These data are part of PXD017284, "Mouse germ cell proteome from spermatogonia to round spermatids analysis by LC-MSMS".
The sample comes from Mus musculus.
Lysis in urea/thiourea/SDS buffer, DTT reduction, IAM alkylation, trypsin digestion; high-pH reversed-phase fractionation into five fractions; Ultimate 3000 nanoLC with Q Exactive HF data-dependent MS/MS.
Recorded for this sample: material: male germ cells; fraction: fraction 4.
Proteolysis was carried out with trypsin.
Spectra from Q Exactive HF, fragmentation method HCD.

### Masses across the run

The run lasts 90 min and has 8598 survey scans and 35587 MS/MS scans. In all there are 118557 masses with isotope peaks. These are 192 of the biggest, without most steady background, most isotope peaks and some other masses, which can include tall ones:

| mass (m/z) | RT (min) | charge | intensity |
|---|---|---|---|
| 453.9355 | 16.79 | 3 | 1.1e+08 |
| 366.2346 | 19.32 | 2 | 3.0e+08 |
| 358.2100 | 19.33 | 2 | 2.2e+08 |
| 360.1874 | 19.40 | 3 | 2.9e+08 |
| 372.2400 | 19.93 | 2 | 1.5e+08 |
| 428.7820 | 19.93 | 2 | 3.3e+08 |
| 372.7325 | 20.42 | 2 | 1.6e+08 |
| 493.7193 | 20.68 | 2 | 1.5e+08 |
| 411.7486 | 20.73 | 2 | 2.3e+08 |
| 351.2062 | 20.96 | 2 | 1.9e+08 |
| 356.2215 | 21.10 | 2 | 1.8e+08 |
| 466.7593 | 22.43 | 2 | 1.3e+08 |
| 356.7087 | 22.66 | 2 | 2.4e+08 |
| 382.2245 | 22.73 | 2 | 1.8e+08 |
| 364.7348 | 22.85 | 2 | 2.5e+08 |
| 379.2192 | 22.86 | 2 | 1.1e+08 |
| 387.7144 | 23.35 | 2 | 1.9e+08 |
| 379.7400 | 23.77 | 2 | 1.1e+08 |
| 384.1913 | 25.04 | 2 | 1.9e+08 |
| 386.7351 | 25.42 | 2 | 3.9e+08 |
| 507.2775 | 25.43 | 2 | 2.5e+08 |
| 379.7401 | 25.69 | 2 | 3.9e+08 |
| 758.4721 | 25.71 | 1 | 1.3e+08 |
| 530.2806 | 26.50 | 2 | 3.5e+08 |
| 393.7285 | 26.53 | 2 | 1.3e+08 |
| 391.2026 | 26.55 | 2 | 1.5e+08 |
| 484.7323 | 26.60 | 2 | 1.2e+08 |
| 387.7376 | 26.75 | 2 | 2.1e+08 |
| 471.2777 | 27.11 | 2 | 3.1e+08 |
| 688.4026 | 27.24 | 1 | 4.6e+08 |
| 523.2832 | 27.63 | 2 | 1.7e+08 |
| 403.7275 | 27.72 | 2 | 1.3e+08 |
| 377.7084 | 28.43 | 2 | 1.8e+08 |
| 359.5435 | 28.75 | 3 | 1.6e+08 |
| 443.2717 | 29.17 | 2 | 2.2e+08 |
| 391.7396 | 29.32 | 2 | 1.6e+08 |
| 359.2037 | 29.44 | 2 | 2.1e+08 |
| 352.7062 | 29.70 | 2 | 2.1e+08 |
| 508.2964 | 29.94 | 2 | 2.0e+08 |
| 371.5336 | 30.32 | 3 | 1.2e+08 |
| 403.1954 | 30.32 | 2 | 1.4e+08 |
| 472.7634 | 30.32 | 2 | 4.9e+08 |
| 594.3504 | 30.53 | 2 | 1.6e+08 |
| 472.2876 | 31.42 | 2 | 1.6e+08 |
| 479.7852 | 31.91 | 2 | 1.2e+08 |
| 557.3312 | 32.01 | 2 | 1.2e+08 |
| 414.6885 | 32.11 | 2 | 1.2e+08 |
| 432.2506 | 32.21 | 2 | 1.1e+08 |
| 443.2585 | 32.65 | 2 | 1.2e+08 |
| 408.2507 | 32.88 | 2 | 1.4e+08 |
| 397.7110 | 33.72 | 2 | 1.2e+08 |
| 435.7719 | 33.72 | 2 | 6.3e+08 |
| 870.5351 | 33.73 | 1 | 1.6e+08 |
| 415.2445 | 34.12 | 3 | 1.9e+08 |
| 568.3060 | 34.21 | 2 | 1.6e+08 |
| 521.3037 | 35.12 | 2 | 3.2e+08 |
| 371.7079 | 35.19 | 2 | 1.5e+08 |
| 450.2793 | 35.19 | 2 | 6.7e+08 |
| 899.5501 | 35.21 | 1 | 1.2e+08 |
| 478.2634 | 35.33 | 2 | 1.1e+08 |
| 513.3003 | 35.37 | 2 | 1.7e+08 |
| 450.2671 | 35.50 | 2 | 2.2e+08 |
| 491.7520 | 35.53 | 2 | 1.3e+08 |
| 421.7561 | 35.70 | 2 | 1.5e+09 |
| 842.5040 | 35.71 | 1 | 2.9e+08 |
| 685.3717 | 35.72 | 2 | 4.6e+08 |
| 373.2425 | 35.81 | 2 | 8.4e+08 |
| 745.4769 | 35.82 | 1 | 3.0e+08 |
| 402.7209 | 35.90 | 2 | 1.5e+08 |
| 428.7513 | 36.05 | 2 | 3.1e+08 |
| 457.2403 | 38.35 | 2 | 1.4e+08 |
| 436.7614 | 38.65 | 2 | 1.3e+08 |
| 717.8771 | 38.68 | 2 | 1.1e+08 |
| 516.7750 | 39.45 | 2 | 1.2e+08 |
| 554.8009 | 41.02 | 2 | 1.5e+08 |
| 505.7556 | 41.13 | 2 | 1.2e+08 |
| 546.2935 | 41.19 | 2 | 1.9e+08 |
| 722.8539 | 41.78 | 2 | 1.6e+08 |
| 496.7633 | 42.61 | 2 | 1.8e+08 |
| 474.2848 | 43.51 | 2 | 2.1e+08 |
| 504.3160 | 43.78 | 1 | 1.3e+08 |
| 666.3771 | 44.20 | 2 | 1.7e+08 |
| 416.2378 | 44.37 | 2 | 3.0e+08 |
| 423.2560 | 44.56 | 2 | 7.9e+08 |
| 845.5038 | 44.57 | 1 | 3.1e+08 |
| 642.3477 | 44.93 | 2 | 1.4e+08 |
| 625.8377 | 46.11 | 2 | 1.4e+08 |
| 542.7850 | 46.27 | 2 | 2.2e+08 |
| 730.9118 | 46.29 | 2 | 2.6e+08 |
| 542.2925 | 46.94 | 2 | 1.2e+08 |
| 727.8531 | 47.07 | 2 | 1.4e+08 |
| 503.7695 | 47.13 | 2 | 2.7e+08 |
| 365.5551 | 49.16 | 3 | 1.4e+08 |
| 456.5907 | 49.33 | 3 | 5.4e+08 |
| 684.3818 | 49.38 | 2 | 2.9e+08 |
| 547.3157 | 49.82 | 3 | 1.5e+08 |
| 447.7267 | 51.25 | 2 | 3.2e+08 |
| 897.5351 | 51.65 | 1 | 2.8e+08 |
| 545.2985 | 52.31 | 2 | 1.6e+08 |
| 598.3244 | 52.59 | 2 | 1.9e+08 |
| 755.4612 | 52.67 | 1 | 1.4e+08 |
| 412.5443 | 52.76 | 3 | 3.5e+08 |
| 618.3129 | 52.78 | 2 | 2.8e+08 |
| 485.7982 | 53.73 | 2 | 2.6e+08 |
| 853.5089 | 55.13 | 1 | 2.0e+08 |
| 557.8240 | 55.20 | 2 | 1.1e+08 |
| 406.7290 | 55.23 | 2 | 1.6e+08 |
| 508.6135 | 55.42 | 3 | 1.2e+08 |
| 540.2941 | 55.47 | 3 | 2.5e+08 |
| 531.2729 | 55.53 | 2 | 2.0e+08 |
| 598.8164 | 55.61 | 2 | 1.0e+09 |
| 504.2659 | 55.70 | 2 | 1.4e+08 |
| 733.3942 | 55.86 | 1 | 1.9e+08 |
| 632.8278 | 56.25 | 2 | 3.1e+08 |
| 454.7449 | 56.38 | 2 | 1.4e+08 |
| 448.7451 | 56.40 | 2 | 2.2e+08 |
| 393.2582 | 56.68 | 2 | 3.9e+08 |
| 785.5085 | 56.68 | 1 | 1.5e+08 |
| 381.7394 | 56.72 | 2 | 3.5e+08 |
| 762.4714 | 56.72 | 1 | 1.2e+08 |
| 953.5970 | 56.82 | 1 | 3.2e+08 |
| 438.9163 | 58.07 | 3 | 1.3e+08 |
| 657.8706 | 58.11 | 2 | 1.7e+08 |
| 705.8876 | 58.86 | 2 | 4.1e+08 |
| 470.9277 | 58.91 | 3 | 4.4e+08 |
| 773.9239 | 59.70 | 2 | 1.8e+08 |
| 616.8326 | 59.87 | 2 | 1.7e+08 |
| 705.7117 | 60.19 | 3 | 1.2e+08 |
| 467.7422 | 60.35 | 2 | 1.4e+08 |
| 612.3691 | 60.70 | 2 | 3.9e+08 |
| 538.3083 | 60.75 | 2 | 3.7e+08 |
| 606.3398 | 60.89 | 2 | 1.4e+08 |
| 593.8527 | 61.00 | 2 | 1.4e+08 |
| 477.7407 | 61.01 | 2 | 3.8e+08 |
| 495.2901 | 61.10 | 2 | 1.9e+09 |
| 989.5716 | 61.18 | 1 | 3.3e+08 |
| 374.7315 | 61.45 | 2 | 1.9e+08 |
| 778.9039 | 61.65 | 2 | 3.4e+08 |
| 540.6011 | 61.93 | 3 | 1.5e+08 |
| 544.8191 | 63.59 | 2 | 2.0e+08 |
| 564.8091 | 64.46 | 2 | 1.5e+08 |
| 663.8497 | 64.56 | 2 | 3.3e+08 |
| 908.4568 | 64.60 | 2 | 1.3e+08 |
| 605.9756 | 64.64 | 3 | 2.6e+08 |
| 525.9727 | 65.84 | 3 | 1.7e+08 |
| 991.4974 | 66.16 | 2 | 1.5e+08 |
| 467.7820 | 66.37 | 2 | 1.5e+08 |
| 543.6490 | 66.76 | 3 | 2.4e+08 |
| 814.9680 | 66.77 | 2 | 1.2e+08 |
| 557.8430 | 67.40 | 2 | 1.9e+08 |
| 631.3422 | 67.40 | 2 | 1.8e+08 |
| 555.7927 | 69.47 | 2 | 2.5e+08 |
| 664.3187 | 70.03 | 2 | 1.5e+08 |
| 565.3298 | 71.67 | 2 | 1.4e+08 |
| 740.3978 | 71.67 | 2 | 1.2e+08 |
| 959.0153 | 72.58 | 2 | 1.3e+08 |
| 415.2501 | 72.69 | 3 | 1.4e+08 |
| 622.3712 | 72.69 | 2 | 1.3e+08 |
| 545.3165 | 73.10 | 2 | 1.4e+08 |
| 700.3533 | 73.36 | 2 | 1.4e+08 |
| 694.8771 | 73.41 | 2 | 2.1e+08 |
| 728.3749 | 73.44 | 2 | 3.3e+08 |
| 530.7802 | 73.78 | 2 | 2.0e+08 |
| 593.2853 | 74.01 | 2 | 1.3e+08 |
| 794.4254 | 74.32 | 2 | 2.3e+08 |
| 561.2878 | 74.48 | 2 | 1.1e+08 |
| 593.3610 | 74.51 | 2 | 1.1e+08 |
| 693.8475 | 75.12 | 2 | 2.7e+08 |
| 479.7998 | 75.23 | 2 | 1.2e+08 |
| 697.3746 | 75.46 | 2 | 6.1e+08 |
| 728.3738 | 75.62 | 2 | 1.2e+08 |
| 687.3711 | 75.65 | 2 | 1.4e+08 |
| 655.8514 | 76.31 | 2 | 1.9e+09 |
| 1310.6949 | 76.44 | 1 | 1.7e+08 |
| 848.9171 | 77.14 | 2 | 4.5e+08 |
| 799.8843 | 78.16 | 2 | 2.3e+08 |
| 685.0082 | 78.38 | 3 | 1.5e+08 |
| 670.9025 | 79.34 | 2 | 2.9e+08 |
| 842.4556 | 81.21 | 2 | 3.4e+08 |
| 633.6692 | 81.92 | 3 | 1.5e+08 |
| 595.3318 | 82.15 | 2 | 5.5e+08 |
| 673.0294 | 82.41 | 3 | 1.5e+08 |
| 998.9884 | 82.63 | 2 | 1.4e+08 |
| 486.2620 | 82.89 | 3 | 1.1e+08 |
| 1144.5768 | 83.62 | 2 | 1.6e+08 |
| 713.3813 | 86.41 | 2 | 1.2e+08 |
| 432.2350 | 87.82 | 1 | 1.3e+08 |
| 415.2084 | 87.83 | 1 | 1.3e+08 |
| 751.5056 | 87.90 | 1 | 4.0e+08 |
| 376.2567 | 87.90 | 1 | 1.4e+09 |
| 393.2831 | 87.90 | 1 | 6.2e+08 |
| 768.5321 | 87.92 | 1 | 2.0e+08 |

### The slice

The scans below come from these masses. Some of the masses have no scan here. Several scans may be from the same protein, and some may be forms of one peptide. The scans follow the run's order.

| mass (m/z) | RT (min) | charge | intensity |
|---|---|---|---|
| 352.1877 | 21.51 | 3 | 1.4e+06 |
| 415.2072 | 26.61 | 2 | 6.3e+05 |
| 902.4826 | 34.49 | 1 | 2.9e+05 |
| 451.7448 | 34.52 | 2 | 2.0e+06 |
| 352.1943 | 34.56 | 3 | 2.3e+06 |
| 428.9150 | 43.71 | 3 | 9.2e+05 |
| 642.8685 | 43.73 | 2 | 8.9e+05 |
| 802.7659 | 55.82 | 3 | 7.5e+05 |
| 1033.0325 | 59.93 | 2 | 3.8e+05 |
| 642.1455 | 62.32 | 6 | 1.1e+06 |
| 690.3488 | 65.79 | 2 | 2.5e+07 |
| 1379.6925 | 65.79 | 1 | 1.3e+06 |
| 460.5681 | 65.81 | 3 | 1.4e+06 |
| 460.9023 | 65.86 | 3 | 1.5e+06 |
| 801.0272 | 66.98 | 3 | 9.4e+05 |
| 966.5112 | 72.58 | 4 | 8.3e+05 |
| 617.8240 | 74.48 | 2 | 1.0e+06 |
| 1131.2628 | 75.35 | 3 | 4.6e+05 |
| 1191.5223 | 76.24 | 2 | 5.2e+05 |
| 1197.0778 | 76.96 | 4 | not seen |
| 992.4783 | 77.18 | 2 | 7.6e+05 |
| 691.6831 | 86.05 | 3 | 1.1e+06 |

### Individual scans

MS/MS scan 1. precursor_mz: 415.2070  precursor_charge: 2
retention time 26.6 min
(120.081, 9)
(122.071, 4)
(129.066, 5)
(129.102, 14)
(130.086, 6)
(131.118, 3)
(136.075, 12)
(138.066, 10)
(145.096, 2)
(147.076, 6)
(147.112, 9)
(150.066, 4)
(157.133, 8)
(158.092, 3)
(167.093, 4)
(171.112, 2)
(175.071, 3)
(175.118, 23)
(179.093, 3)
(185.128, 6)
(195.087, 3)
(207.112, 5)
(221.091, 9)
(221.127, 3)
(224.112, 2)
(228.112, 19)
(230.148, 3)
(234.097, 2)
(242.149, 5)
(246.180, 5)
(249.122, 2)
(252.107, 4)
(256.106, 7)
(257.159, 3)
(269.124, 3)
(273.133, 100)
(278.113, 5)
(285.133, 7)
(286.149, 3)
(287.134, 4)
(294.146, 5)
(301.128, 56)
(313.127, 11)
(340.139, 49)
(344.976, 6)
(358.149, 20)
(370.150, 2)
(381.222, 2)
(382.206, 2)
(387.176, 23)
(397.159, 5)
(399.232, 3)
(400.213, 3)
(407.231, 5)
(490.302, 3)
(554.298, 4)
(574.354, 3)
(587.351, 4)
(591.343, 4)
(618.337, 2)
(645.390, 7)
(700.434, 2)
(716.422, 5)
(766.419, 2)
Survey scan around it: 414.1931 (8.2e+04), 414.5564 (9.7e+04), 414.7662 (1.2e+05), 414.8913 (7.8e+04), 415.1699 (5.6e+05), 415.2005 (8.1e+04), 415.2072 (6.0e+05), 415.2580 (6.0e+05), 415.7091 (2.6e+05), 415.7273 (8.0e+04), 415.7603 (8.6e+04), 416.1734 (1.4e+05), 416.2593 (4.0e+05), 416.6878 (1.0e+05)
Likeliest peptide: SSTFLM[Oxidation]K
Chance of being right: 90%
Source protein: Telomeric repeat-binding factor 1 (Terf1, P70371)
Peak labels:
147.112: y1
294.146: y2
407.231: y3
554.298: y4
175.071: b2
129.102: y1-H2O
130.086: y1-NH3
230.148: y2-CH4SO
490.302: y4-CH4SO
591.343: y5-CH4SO
147.076: a2
120.081: F immonium

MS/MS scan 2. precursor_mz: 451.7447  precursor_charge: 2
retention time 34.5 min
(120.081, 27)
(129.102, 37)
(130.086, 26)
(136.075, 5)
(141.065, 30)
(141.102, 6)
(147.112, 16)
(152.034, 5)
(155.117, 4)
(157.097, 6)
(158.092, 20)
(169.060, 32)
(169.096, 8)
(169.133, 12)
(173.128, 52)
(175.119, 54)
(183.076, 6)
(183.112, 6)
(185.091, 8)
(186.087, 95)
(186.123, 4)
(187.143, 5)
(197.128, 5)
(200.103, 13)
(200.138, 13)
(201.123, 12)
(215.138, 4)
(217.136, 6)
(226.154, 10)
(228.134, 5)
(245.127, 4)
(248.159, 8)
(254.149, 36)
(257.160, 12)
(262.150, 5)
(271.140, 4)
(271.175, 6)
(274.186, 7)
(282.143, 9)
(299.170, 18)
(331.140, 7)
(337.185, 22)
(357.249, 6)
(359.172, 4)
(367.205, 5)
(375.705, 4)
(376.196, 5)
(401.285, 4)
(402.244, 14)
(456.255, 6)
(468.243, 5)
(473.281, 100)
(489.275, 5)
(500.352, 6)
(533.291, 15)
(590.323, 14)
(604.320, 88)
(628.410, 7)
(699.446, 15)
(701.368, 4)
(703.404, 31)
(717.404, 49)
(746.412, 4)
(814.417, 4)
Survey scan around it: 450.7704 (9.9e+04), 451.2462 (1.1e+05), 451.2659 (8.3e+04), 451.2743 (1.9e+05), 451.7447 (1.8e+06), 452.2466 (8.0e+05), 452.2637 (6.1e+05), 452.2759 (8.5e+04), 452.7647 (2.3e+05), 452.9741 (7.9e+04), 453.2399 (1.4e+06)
Likeliest peptide: ANLMAQVR
Chance of being right: 99%
Source protein: Pericentrin (Pcnt, P48725)
Peak labels:
175.119: y1
274.186: y2
402.244: y3
473.281: y4
604.320: y5
717.404: y6
186.087: b2
299.170: b3
257.160: y2-NH3
456.255: y4-NH3
814.417: y7-NH3
169.060: b2-NH3
282.143: b3-NH3
158.092: a2
271.175: a3
200.103: internal-AQ
200.138: internal-NL-CO
228.134: internal-NL
331.140: internal-MAQ
359.172: internal-NLM

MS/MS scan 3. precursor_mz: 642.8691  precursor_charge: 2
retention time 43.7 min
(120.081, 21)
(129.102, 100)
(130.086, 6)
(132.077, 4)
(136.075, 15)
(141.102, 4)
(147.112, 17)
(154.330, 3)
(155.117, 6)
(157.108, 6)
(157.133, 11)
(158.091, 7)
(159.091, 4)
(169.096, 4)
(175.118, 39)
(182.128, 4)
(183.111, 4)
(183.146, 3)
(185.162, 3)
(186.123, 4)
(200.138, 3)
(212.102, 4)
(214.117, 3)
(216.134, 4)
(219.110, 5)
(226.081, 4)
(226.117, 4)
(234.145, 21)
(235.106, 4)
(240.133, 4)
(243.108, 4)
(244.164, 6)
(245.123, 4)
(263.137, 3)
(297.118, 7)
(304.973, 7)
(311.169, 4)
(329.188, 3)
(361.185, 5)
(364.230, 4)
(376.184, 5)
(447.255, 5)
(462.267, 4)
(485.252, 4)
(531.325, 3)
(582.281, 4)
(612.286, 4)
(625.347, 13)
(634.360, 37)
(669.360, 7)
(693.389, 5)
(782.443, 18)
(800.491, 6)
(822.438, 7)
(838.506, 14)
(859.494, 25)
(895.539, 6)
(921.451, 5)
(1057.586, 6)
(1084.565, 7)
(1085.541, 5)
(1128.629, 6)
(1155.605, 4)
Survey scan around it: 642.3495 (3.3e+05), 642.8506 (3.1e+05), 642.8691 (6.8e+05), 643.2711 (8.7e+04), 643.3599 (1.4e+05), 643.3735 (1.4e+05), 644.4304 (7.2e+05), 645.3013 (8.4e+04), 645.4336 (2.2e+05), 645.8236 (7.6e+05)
Likeliest peptide: RAQELALLQSR
Chance of being right: 99%
Source protein: Pericentrin (Pcnt, P48725)
Peak labels:
175.118: y1
800.491: y7
1057.586: y9
1128.629: y10
485.252: b4
669.360: b6
782.443: b7
895.539: b8
157.108: y1-H2O
158.091: y1-NH3
245.123: y2-NH3
634.360: precursor-NH3++

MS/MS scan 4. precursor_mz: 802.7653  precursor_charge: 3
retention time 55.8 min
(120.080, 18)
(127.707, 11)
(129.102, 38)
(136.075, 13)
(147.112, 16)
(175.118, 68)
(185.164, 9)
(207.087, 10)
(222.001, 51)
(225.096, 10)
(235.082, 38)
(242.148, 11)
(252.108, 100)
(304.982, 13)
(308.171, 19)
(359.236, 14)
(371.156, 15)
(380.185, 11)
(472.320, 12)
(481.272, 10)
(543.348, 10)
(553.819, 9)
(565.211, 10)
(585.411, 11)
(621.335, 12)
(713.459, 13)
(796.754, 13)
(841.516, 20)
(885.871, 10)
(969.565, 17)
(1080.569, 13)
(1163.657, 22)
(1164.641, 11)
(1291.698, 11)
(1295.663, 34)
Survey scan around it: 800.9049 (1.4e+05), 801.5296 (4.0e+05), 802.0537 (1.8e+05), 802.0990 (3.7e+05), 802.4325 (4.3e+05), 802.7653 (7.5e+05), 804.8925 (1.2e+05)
Likeliest peptide: HNHELQLLQQGHQQQLLALR with an M+2 precursor
Chance of being right: 95%
Source protein: Pericentrin (Pcnt, P48725)
Peak labels:
175.118: y1
359.236: y3
472.320: y4
585.411: y5
713.459: y6
841.516: y7
969.565: y8
553.819: y9++
1163.657: y10
1291.698: y11
252.108: b2
380.185: b6++
235.082: b2-NH3
371.156: b3-H2O
242.148: internal-LQ

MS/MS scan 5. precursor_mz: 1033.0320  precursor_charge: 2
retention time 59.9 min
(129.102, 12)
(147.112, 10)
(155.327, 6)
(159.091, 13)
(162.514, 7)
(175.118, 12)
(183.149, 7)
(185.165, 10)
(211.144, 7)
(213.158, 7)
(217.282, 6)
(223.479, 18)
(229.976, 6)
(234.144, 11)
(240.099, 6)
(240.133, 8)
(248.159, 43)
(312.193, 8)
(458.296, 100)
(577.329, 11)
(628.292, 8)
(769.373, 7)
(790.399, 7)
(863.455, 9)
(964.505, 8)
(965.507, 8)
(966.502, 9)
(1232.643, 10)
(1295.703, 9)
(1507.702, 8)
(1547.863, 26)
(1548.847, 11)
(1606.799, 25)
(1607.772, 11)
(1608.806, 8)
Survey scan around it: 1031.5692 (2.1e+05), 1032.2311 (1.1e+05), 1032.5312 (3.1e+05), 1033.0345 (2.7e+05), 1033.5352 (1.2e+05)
Likeliest peptide: GQWFHISDTHVQAVPITK with an M+1 precursor
Chance of being right: 80%
Close rivals: anything else (20%)
Source protein: Ubiquitin carboxyl-terminal hydrolase 16 (Usp16, Q99LG0), if the peptide is right
Peak labels:
147.112: y1
248.159: y2
458.296: y4
1295.703: y12
769.373: b6
1507.702: b13
1606.799: b14
129.102: y1-H2O
183.149: internal-PI-CO
211.144: internal-PI
312.193: internal-PIT
159.091: W immonium

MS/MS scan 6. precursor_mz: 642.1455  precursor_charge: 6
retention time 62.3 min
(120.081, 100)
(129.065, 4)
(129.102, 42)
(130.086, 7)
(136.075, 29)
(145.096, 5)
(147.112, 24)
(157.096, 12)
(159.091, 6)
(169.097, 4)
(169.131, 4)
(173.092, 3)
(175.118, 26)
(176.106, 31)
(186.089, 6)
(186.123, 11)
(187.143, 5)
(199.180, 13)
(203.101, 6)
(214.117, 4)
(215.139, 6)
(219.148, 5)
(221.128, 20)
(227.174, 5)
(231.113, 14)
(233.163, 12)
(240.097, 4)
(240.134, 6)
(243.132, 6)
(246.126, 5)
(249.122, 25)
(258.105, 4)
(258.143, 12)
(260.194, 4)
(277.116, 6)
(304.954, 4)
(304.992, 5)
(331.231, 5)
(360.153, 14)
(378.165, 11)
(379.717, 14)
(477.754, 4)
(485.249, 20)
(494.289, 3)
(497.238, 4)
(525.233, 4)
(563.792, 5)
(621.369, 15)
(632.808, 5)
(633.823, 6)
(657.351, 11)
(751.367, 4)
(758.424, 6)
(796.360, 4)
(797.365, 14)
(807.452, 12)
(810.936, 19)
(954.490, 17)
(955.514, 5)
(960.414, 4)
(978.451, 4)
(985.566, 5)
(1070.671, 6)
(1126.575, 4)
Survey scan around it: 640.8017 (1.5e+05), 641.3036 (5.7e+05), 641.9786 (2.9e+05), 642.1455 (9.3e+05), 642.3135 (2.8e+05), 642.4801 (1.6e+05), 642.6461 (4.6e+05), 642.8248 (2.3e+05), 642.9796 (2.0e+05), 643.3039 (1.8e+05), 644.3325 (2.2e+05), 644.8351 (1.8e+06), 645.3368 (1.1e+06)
Likeliest peptide: FTEFIEQYTGHVQQQDHHPPQQGQGGLHGIYLR with an M+2 precursor
Chance of being right: 90%
Source protein: Gamma-tubulin complex component 4 (Tubgcp4, Q9D4F8)
Peak labels:
175.118: y1
621.369: y5
758.424: y6
379.717: y6++
985.566: y9
810.936: y15++
249.122: b2
378.165: b3
525.233: b4
231.113: b2-H2O
360.153: b3-H2O
221.128: a2
497.238: a4
215.139: internal-IE-CO
240.097: internal-EQ-H2O
243.132: internal-IE
258.105: internal-EQ
277.116: internal-EF
120.081: F immonium
136.075: Y immonium

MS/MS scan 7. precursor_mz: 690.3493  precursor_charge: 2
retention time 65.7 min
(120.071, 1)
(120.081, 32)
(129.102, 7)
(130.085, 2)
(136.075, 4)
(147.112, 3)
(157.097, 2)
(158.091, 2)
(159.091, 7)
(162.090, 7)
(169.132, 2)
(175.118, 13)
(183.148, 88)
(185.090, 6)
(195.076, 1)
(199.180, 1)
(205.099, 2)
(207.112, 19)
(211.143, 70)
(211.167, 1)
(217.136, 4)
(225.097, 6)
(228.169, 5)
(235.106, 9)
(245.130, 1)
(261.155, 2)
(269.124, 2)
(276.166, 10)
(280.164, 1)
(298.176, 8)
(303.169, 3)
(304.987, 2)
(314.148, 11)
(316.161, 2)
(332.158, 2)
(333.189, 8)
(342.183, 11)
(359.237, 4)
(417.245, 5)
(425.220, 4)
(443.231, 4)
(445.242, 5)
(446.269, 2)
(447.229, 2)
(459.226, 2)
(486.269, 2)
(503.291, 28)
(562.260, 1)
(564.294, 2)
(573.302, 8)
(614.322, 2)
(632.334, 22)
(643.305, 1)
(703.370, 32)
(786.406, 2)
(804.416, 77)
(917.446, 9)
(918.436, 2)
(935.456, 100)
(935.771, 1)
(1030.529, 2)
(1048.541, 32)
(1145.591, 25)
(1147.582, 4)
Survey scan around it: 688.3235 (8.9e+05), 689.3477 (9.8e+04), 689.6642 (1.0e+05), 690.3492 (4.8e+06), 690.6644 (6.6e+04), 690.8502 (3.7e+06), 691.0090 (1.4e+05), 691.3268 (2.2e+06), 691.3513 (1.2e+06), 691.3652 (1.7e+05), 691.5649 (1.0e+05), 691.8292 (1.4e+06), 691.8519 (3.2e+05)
Likeliest peptide: FSPLMTAEGLGTR
Chance of being right: 99%
Source protein: Pyridoxal-dependent decarboxylase domain-containing protein 1 (Pdxdc1, Q99K01)
Peak labels:
175.118: y1
276.166: y2
333.189: y3
446.269: y4
503.291: y5
632.334: y6
703.370: y7
804.416: y8
935.456: y9
1048.541: y10
1145.591: y11
573.302: y11++
235.106: b2
332.158: b3
445.242: b4
158.091: y1-NH3
316.161: y3-NH3
486.269: y5-NH3
614.322: y6-H2O
786.406: y8-H2O
917.446: y9-H2O
918.436: y9-NH3
459.226: y9-H2O++
1030.529: y10-H2O
564.294: y11-H2O++
314.148: b3-H2O
207.112: a2
417.245: a4
157.097: internal-SP-CO
183.148: internal-PL-CO
185.090: internal-SP
211.143: internal-PL
217.136: internal-LM-CO
245.130: internal-LM
280.164: internal-SPL-H2O
298.176: internal-SPL
342.183: internal-PLM
443.231: internal-PLMT
643.305: internal-PLMTAE
120.081: F immonium

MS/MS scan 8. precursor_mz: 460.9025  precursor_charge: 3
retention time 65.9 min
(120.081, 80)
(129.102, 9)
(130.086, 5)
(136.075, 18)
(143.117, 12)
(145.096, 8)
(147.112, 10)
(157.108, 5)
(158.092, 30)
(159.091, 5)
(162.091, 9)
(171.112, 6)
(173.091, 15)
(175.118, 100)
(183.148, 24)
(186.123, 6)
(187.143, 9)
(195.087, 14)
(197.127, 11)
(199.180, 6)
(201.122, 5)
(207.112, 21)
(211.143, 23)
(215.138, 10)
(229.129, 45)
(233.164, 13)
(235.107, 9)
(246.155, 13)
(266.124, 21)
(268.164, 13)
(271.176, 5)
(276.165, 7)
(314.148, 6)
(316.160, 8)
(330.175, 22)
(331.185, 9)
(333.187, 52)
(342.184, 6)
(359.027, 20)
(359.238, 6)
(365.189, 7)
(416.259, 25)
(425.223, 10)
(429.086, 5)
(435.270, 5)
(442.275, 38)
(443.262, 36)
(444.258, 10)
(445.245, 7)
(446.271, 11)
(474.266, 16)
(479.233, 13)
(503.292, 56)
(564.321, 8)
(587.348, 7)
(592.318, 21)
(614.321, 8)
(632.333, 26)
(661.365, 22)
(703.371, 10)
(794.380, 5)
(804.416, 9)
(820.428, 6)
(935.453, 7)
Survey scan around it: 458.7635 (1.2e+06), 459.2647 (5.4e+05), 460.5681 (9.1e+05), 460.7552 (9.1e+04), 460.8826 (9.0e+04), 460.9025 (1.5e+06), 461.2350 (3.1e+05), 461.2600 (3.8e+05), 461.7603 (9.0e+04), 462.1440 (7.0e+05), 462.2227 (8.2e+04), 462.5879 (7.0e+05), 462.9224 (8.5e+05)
Likeliest peptide: FSPLMTAEGLGTR with an M+1 precursor
Chance of being right: 99%
Source protein: Pyridoxal-dependent decarboxylase domain-containing protein 1 (Pdxdc1, Q99K01)
Peak labels:
175.118: y1
276.165: y2
333.187: y3
446.271: y4
503.292: y5
632.333: y6
703.371: y7
804.416: y8
935.453: y9
235.107: b2
445.245: b4
157.108: y1-H2O
158.092: y1-NH3
316.160: y3-NH3
614.321: y6-H2O
314.148: b3-H2O
207.112: a2
143.117: internal-GL-CO
145.096: internal-TA-CO
171.112: internal-GL
173.091: internal-TA
183.148: internal-PL-CO
211.143: internal-PL
342.184: internal-PLM
120.081: F immonium

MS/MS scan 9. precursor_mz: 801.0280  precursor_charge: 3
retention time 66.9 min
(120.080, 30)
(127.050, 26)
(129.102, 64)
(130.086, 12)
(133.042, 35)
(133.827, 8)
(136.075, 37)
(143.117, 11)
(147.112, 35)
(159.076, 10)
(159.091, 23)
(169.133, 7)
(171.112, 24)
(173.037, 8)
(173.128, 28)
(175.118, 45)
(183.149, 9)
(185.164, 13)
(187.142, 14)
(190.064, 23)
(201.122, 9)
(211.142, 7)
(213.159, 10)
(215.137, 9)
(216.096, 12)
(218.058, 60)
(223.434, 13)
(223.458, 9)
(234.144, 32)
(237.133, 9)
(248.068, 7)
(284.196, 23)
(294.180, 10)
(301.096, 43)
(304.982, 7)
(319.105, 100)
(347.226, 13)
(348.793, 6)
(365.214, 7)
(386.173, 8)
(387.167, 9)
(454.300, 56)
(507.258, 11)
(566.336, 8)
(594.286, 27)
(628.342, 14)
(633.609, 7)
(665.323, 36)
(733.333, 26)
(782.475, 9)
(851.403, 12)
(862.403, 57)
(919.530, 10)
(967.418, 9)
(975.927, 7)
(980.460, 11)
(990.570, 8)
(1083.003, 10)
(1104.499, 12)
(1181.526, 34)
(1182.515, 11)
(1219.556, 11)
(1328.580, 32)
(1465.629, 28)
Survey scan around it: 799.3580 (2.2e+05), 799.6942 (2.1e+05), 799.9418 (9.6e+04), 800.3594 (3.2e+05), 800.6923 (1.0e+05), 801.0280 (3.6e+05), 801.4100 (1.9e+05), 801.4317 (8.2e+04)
Likeliest peptide: C[Carbamidomethyl]GTLNTSTVHFSDQWASC[Carbamidomethyl]LSK with an M+2 precursor
Chance of being right: 99%
Source protein: Kinesin-like protein KIF11 (Kif11, Q6P9P6)
Peak labels:
147.112: y1
234.144: y2
347.226: y3
507.258: y4
594.286: y5
665.323: y6
851.403: y7
1181.526: y10
1328.580: y11
1465.629: y12
733.333: y12++
218.058: b2
319.105: b3
129.102: y1-H2O
130.086: y1-NH3
975.927: y17-NH3++
1083.003: y19-NH3++
301.096: b3-H2O
133.042: a1
190.064: a2
159.076: internal-GT
173.128: internal-TV-CO
187.142: internal-TL-CO
201.122: internal-TV
215.137: internal-TL
216.096: internal-NT
237.133: internal-VH
248.068: internal-SC[Carbamidomethyl]
120.080: F immonium
159.091: W immonium

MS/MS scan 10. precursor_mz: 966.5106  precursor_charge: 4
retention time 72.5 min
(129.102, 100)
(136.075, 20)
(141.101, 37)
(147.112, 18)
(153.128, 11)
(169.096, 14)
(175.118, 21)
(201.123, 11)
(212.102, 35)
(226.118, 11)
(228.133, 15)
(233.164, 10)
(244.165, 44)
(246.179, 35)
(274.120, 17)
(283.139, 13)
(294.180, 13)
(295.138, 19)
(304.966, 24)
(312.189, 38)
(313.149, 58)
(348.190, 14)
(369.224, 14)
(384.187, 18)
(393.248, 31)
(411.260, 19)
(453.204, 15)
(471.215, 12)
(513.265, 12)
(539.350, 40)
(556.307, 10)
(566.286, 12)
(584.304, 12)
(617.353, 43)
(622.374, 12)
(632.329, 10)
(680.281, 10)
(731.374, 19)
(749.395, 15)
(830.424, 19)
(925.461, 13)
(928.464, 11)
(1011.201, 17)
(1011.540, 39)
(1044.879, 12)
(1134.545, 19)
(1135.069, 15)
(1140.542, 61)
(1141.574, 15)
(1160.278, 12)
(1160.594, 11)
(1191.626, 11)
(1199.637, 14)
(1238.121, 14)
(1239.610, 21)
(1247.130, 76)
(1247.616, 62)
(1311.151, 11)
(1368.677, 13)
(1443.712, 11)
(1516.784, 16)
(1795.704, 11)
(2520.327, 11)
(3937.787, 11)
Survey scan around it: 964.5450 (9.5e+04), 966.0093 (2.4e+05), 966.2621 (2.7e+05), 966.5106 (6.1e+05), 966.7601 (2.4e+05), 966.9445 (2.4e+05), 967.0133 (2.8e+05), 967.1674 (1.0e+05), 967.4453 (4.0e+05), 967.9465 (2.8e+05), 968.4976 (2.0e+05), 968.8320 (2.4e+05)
Likeliest peptide: APNTSLFVPLTVKPQGPSADGDVGAELTRPLDKNEVK with an M+2 precursor
Chance of being right: 60%
Close rivals: APNTSLFVPLTVKPQGPSADGDVGAELTRPLDKN[Deamidated]EVK with an M+1 precursor (25%); anything else (15%)
Source protein: ATP-dependent RNA helicase SUPV3L1, mitochondrial (Supv3l1, Q80YD1)
Peak labels, taking the likeliest candidate:
147.112: y1
246.179: y2
617.353: y5
1247.130: y24++
1011.201: y29+++
169.096: b2
283.139: b3
384.187: b4
471.215: b5
584.304: b6
731.374: b7
830.424: b8
129.102: y1-H2O
1238.121: y24-H2O++
453.204: b5-H2O
566.286: b6-H2O
141.101: a2
556.307: a6
228.133: internal-VGA
294.180: internal-PLT-H2O
295.138: internal-PNT-H2O
312.189: internal-PLT
313.149: internal-PNT
348.190: internal-SLF
411.260: internal-VPLT
513.265: internal-PNTSL
539.350: internal-PLTVK
1011.540: y29+++ iso1

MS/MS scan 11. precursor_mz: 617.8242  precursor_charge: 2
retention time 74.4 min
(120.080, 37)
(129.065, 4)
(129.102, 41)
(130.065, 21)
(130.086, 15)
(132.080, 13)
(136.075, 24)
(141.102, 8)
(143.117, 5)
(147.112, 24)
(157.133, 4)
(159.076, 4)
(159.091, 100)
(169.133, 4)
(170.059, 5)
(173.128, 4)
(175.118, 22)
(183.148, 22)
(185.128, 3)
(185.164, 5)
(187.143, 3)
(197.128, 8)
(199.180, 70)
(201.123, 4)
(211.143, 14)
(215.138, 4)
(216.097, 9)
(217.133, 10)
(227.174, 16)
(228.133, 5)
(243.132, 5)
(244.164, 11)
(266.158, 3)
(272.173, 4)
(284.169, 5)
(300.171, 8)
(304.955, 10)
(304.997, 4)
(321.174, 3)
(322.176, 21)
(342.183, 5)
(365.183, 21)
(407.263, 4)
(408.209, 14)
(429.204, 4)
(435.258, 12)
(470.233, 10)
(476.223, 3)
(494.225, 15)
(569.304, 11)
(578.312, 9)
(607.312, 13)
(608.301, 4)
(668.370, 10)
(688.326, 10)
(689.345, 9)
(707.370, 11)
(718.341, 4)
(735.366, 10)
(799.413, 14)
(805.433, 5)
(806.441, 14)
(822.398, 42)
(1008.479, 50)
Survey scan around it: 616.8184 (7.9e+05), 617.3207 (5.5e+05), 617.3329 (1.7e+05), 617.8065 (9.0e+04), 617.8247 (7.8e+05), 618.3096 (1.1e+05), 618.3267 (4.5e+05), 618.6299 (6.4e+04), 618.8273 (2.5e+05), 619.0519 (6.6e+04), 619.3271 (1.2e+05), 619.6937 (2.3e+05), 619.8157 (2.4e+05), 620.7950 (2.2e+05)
Likeliest peptide: LLWSQLESMK
Chance of being right: 99%
Source protein: Pericentrin (Pcnt, P48725)
Peak labels:
147.112: y1
365.183: y3
494.225: y4
607.312: y5
735.366: y6
822.398: y7
1008.479: y8
227.174: b2
129.102: y1-H2O
130.086: y1-NH3
718.341: y6-NH3
199.180: a2
215.138: internal-LE-CO
216.097: internal-SQ
243.132: internal-LE
272.173: internal-LW-CO
300.171: internal-LW
159.091: W immonium

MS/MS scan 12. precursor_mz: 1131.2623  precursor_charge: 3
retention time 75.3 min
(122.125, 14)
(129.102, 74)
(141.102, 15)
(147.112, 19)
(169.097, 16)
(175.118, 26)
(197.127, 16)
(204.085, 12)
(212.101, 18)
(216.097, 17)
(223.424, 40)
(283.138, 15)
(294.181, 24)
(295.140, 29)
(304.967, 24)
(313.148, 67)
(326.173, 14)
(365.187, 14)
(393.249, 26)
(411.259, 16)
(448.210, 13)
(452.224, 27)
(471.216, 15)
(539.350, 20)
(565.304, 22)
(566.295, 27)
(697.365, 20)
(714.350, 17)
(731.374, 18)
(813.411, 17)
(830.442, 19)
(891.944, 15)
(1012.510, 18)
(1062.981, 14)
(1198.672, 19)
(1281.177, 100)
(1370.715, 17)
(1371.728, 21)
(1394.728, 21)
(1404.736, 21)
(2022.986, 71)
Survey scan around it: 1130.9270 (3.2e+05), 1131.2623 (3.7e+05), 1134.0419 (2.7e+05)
Likeliest peptide: APNTSLFVPLTVKPQGPSADGDVGAELTRPLDK with an M+1 precursor
Chance of being right: 90%
Source protein: ATP-dependent RNA helicase SUPV3L1, mitochondrial (Supv3l1, Q80YD1)
Peak labels:
147.112: y1
1198.672: y11
1370.715: y13
2022.986: y20
1281.177: y25++
169.097: b2
283.138: b3
471.216: b5
731.374: b7
830.442: b8
129.102: y1-H2O
566.295: b6-H2O
714.350: b7-NH3
813.411: b8-NH3
141.102: a2
295.140: internal-PNT-H2O
313.148: internal-PNT
411.259: internal-VPLT
539.350: internal-PLTVK
1371.728: y13 iso1

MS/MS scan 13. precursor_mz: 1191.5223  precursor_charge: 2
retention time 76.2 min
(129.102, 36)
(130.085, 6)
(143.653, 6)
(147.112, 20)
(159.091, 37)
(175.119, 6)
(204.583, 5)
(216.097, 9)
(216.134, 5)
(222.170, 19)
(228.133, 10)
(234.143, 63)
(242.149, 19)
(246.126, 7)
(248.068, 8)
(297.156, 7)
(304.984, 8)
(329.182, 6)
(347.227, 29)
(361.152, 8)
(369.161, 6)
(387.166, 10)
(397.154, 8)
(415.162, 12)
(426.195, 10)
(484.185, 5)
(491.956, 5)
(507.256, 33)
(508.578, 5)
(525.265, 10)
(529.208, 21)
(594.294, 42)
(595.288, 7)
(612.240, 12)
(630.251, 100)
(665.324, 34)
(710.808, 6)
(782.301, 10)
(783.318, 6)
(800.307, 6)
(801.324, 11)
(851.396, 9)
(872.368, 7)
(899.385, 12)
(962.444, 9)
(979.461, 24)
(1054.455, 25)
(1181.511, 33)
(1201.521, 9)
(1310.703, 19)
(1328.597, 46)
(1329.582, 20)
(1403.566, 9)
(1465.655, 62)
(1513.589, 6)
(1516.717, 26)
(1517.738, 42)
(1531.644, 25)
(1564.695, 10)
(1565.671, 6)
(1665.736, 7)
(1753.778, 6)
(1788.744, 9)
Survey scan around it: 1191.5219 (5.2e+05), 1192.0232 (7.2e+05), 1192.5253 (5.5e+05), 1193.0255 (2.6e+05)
Likeliest peptide: C[Pyro-carbamidomethyl]GTLNTSTVHFSDQWASC[Carbamidomethyl]LSK
Chance of being right: 70%
Close rivals: anything else (30%)
Source protein: Kinesin-like protein KIF11 (Kif11, Q6P9P6), if the peptide is right
Peak labels:
147.112: y1
234.143: y2
347.227: y3
507.256: y4
594.294: y5
665.324: y6
851.396: y7
979.461: y8
1181.511: y10
1328.597: y11
1465.655: y12
1564.695: y13
1665.736: y14
415.162: b4
529.208: b5
630.251: b6
1054.455: b10
1201.521: b11
1403.566: b13
1531.644: b14
1788.744: b16
129.102: y1-H2O
130.085: y1-NH3
216.134: y2-H2O
962.444: y8-NH3
397.154: b4-H2O
612.240: b6-H2O
800.307: b8-H2O
801.324: b8-NH3
899.385: b9-H2O
387.166: a4
216.097: internal-NT
228.133: internal-LN
248.068: internal-SC[Carbamidomethyl]
329.182: internal-TLN
361.152: internal-SC[Carbamidomethyl]L
159.091: W immonium

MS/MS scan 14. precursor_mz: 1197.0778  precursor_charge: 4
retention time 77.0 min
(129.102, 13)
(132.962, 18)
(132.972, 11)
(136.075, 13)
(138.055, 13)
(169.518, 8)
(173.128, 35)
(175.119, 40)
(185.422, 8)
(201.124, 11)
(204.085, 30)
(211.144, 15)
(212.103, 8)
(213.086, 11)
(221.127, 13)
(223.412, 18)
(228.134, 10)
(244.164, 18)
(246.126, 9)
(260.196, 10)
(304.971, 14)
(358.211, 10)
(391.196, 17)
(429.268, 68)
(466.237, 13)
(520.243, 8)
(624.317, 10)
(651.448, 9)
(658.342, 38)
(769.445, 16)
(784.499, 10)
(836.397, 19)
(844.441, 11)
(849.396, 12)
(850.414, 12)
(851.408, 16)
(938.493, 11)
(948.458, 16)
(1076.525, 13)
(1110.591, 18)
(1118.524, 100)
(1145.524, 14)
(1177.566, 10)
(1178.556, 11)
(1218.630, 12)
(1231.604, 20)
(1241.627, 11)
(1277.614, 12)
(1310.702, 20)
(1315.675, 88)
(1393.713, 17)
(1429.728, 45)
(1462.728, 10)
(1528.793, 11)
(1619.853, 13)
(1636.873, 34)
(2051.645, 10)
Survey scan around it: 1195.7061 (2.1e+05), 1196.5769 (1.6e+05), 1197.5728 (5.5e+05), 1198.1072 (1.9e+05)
Likeliest peptide: TFTSQHFVQTPNKPDVTNENVFC[Carbamidomethyl]IYQSAVNPPHYELIYQR with an M+3 precursor
Chance of being right: 85%
Close rivals: anything else (15%)
Source protein: Transmembrane protein 209 (Tmem209, Q8BRG8)
Peak labels:
175.119: y1
466.237: y3
1218.630: y9
1315.675: y10
658.342: y10++
1429.728: y11
1528.793: y12
849.396: b7
948.458: b8
1076.525: b9
1177.566: b10
1118.524: b29+++
221.127: a2
136.075: Y immonium

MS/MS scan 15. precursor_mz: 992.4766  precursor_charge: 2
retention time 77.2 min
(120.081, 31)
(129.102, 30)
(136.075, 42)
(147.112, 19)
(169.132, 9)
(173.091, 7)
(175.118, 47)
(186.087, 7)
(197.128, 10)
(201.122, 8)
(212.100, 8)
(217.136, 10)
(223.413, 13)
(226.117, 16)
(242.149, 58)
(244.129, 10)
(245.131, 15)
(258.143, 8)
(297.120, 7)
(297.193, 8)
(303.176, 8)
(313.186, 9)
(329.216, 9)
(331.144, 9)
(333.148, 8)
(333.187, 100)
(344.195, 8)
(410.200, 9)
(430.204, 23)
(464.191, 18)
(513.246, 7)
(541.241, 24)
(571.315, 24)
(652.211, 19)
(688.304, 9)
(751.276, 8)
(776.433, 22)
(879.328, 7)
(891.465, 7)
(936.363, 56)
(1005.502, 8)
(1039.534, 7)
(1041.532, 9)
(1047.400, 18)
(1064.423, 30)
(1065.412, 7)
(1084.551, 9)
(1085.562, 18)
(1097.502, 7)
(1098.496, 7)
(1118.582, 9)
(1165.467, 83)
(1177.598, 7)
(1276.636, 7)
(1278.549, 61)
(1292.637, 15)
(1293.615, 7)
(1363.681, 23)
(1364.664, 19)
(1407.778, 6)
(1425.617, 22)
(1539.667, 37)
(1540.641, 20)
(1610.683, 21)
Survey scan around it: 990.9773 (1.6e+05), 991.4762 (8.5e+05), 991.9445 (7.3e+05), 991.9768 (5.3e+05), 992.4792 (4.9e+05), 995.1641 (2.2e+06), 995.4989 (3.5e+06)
Likeliest peptide: LMNDFSSALNN[Deamidated]FQVVQR
Chance of being right: 90%
Source protein: Syntaxin-12 (Stx12, Q9ER00)
Peak labels:
175.118: y1
303.176: y2
776.433: y6
891.465: y7
1005.502: y8
1118.582: y9
1276.636: y11
1363.681: y12
245.131: b2
217.136: a2
120.081: F immonium

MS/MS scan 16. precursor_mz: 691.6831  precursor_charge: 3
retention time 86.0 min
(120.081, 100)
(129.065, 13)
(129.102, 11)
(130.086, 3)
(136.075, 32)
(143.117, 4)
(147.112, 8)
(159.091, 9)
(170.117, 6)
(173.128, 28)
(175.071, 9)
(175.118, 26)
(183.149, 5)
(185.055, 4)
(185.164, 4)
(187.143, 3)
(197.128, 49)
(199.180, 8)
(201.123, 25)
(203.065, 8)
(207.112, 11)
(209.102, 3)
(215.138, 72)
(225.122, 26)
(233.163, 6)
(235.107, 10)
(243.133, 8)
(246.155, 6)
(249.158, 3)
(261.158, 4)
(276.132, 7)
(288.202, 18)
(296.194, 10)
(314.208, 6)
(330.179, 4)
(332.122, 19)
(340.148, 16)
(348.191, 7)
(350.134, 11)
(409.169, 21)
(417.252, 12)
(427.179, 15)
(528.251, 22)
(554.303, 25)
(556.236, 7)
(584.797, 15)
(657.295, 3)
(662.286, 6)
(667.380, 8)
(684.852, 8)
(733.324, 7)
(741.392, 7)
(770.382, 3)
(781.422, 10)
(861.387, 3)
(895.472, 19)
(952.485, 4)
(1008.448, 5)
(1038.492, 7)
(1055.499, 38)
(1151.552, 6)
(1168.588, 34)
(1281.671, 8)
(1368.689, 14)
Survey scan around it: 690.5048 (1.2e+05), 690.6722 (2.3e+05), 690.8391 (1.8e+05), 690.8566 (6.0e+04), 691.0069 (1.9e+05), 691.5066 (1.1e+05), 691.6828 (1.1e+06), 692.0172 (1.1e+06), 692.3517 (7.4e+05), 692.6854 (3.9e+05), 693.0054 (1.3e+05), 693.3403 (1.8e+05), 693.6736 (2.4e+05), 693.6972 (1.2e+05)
Likeliest peptide: EIDSFLSILC[Carbamidomethyl]NNLHELR
Chance of being right: 99%
Source protein: Kinesin-like protein KIF11 (Kif11, Q6P9P6)
Peak labels:
175.118: y1
288.202: y2
417.252: y3
554.303: y4
667.380: y5
781.422: y6
895.472: y7
1055.499: y8
528.251: y8++
1168.588: y9
584.797: y9++
1281.671: y10
1368.689: y11
684.852: y11++
741.392: y12++
243.133: b2
1038.492: y8-NH3
1151.552: y9-NH3
225.122: b2-H2O
340.148: b3-H2O
427.179: b4-H2O
215.138: a2
173.128: internal-LS-CO
175.071: internal-DS-CO
185.055: internal-DS-H2O
201.123: internal-LS
203.065: internal-DS
207.112: internal-SF-CO
233.163: internal-FL-CO
235.107: internal-SF
261.158: internal-FL
296.194: internal-LSI-H2O
314.208: internal-LSI
330.179: internal-SFL-H2O
332.122: internal-DSF-H2O
348.191: internal-SFL
350.134: internal-DSF
120.081: F immonium

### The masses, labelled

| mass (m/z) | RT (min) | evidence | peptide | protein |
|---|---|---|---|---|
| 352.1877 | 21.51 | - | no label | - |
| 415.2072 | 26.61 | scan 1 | SSTFLM[Oxidation]K | Terf1 |
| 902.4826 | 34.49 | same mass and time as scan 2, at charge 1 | ANLMAQVR | Pcnt |
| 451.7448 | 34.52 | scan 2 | ANLMAQVR | Pcnt |
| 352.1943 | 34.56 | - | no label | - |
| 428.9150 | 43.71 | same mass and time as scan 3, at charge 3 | RAQELALLQSR | Pcnt |
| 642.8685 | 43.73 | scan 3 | RAQELALLQSR | Pcnt |
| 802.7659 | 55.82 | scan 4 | HNHELQLLQQGHQQQLLALR with an M+2 precursor | Pcnt |
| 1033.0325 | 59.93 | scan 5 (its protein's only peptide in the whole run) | GQWFHISDTHVQAVPITK with an M+1 precursor (uncertain) | Usp16, if the peptide is right (rests on one peptide) |
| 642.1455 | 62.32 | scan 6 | FTEFIEQYTGHVQQQDHHPPQQGQGGLHGIYLR with an M+2 precursor | Tubgcp4 |
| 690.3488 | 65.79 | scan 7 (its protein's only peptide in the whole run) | FSPLMTAEGLGTR | Pdxdc1 (rests on one peptide) |
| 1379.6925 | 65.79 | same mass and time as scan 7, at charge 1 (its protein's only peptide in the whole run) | FSPLMTAEGLGTR | Pdxdc1 (rests on one peptide) |
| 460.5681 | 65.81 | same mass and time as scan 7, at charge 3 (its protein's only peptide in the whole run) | FSPLMTAEGLGTR | Pdxdc1 (rests on one peptide) |
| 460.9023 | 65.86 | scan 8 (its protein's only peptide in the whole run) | FSPLMTAEGLGTR with an M+1 precursor | Pdxdc1 (rests on one peptide) |
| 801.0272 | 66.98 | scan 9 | C[Carbamidomethyl]GTLNTSTVHFSDQWASC[Carbamidomethyl]LSK with an M+2 precursor | Kif11 |
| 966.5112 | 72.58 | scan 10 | APNTSLFVPLTVKPQGPSADGDVGAELTRPLDKNEVK with an M+2 precursor (uncertain) | Supv3l1 |
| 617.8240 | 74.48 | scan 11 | LLWSQLESMK | Pcnt |
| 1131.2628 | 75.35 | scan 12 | APNTSLFVPLTVKPQGPSADGDVGAELTRPLDK with an M+1 precursor | Supv3l1 |
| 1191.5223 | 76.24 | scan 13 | C[Pyro-carbamidomethyl]GTLNTSTVHFSDQWASC[Carbamidomethyl]LSK (uncertain) | Kif11, if the peptide is right |
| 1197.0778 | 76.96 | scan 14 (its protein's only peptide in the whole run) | TFTSQHFVQTPNKPDVTNENVFC[Carbamidomethyl]IYQSAVNPPHYELIYQR with an M+3 precursor | Tmem209 (rests on one peptide) |
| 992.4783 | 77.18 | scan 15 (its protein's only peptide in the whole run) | LMNDFSSALNN[Deamidated]FQVVQR | Stx12 (rests on one peptide) |
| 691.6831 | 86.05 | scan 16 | EIDSFLSILC[Carbamidomethyl]NNLHELR | Kif11 |

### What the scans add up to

- Scans 2, 3, 4 and 11: 4 peptides of Pericentrin (Pcnt, P48725). These scans cover residues 161-171, 342-351, 648-667 and 1725-1732 of its 2898 residues.
- Scans 9 and 16: 2 peptides of Kinesin-like protein KIF11 (Kif11, Q6P9P6). These scans cover residues 673-689 and 818-838 of its 1052 residues. Scan 13 may belong here too.
- Scans 10 and 12: 2 peptides of ATP-dependent RNA helicase SUPV3L1, mitochondrial (Supv3l1, Q80YD1). These scans cover residues 58-94 of its 779 residues.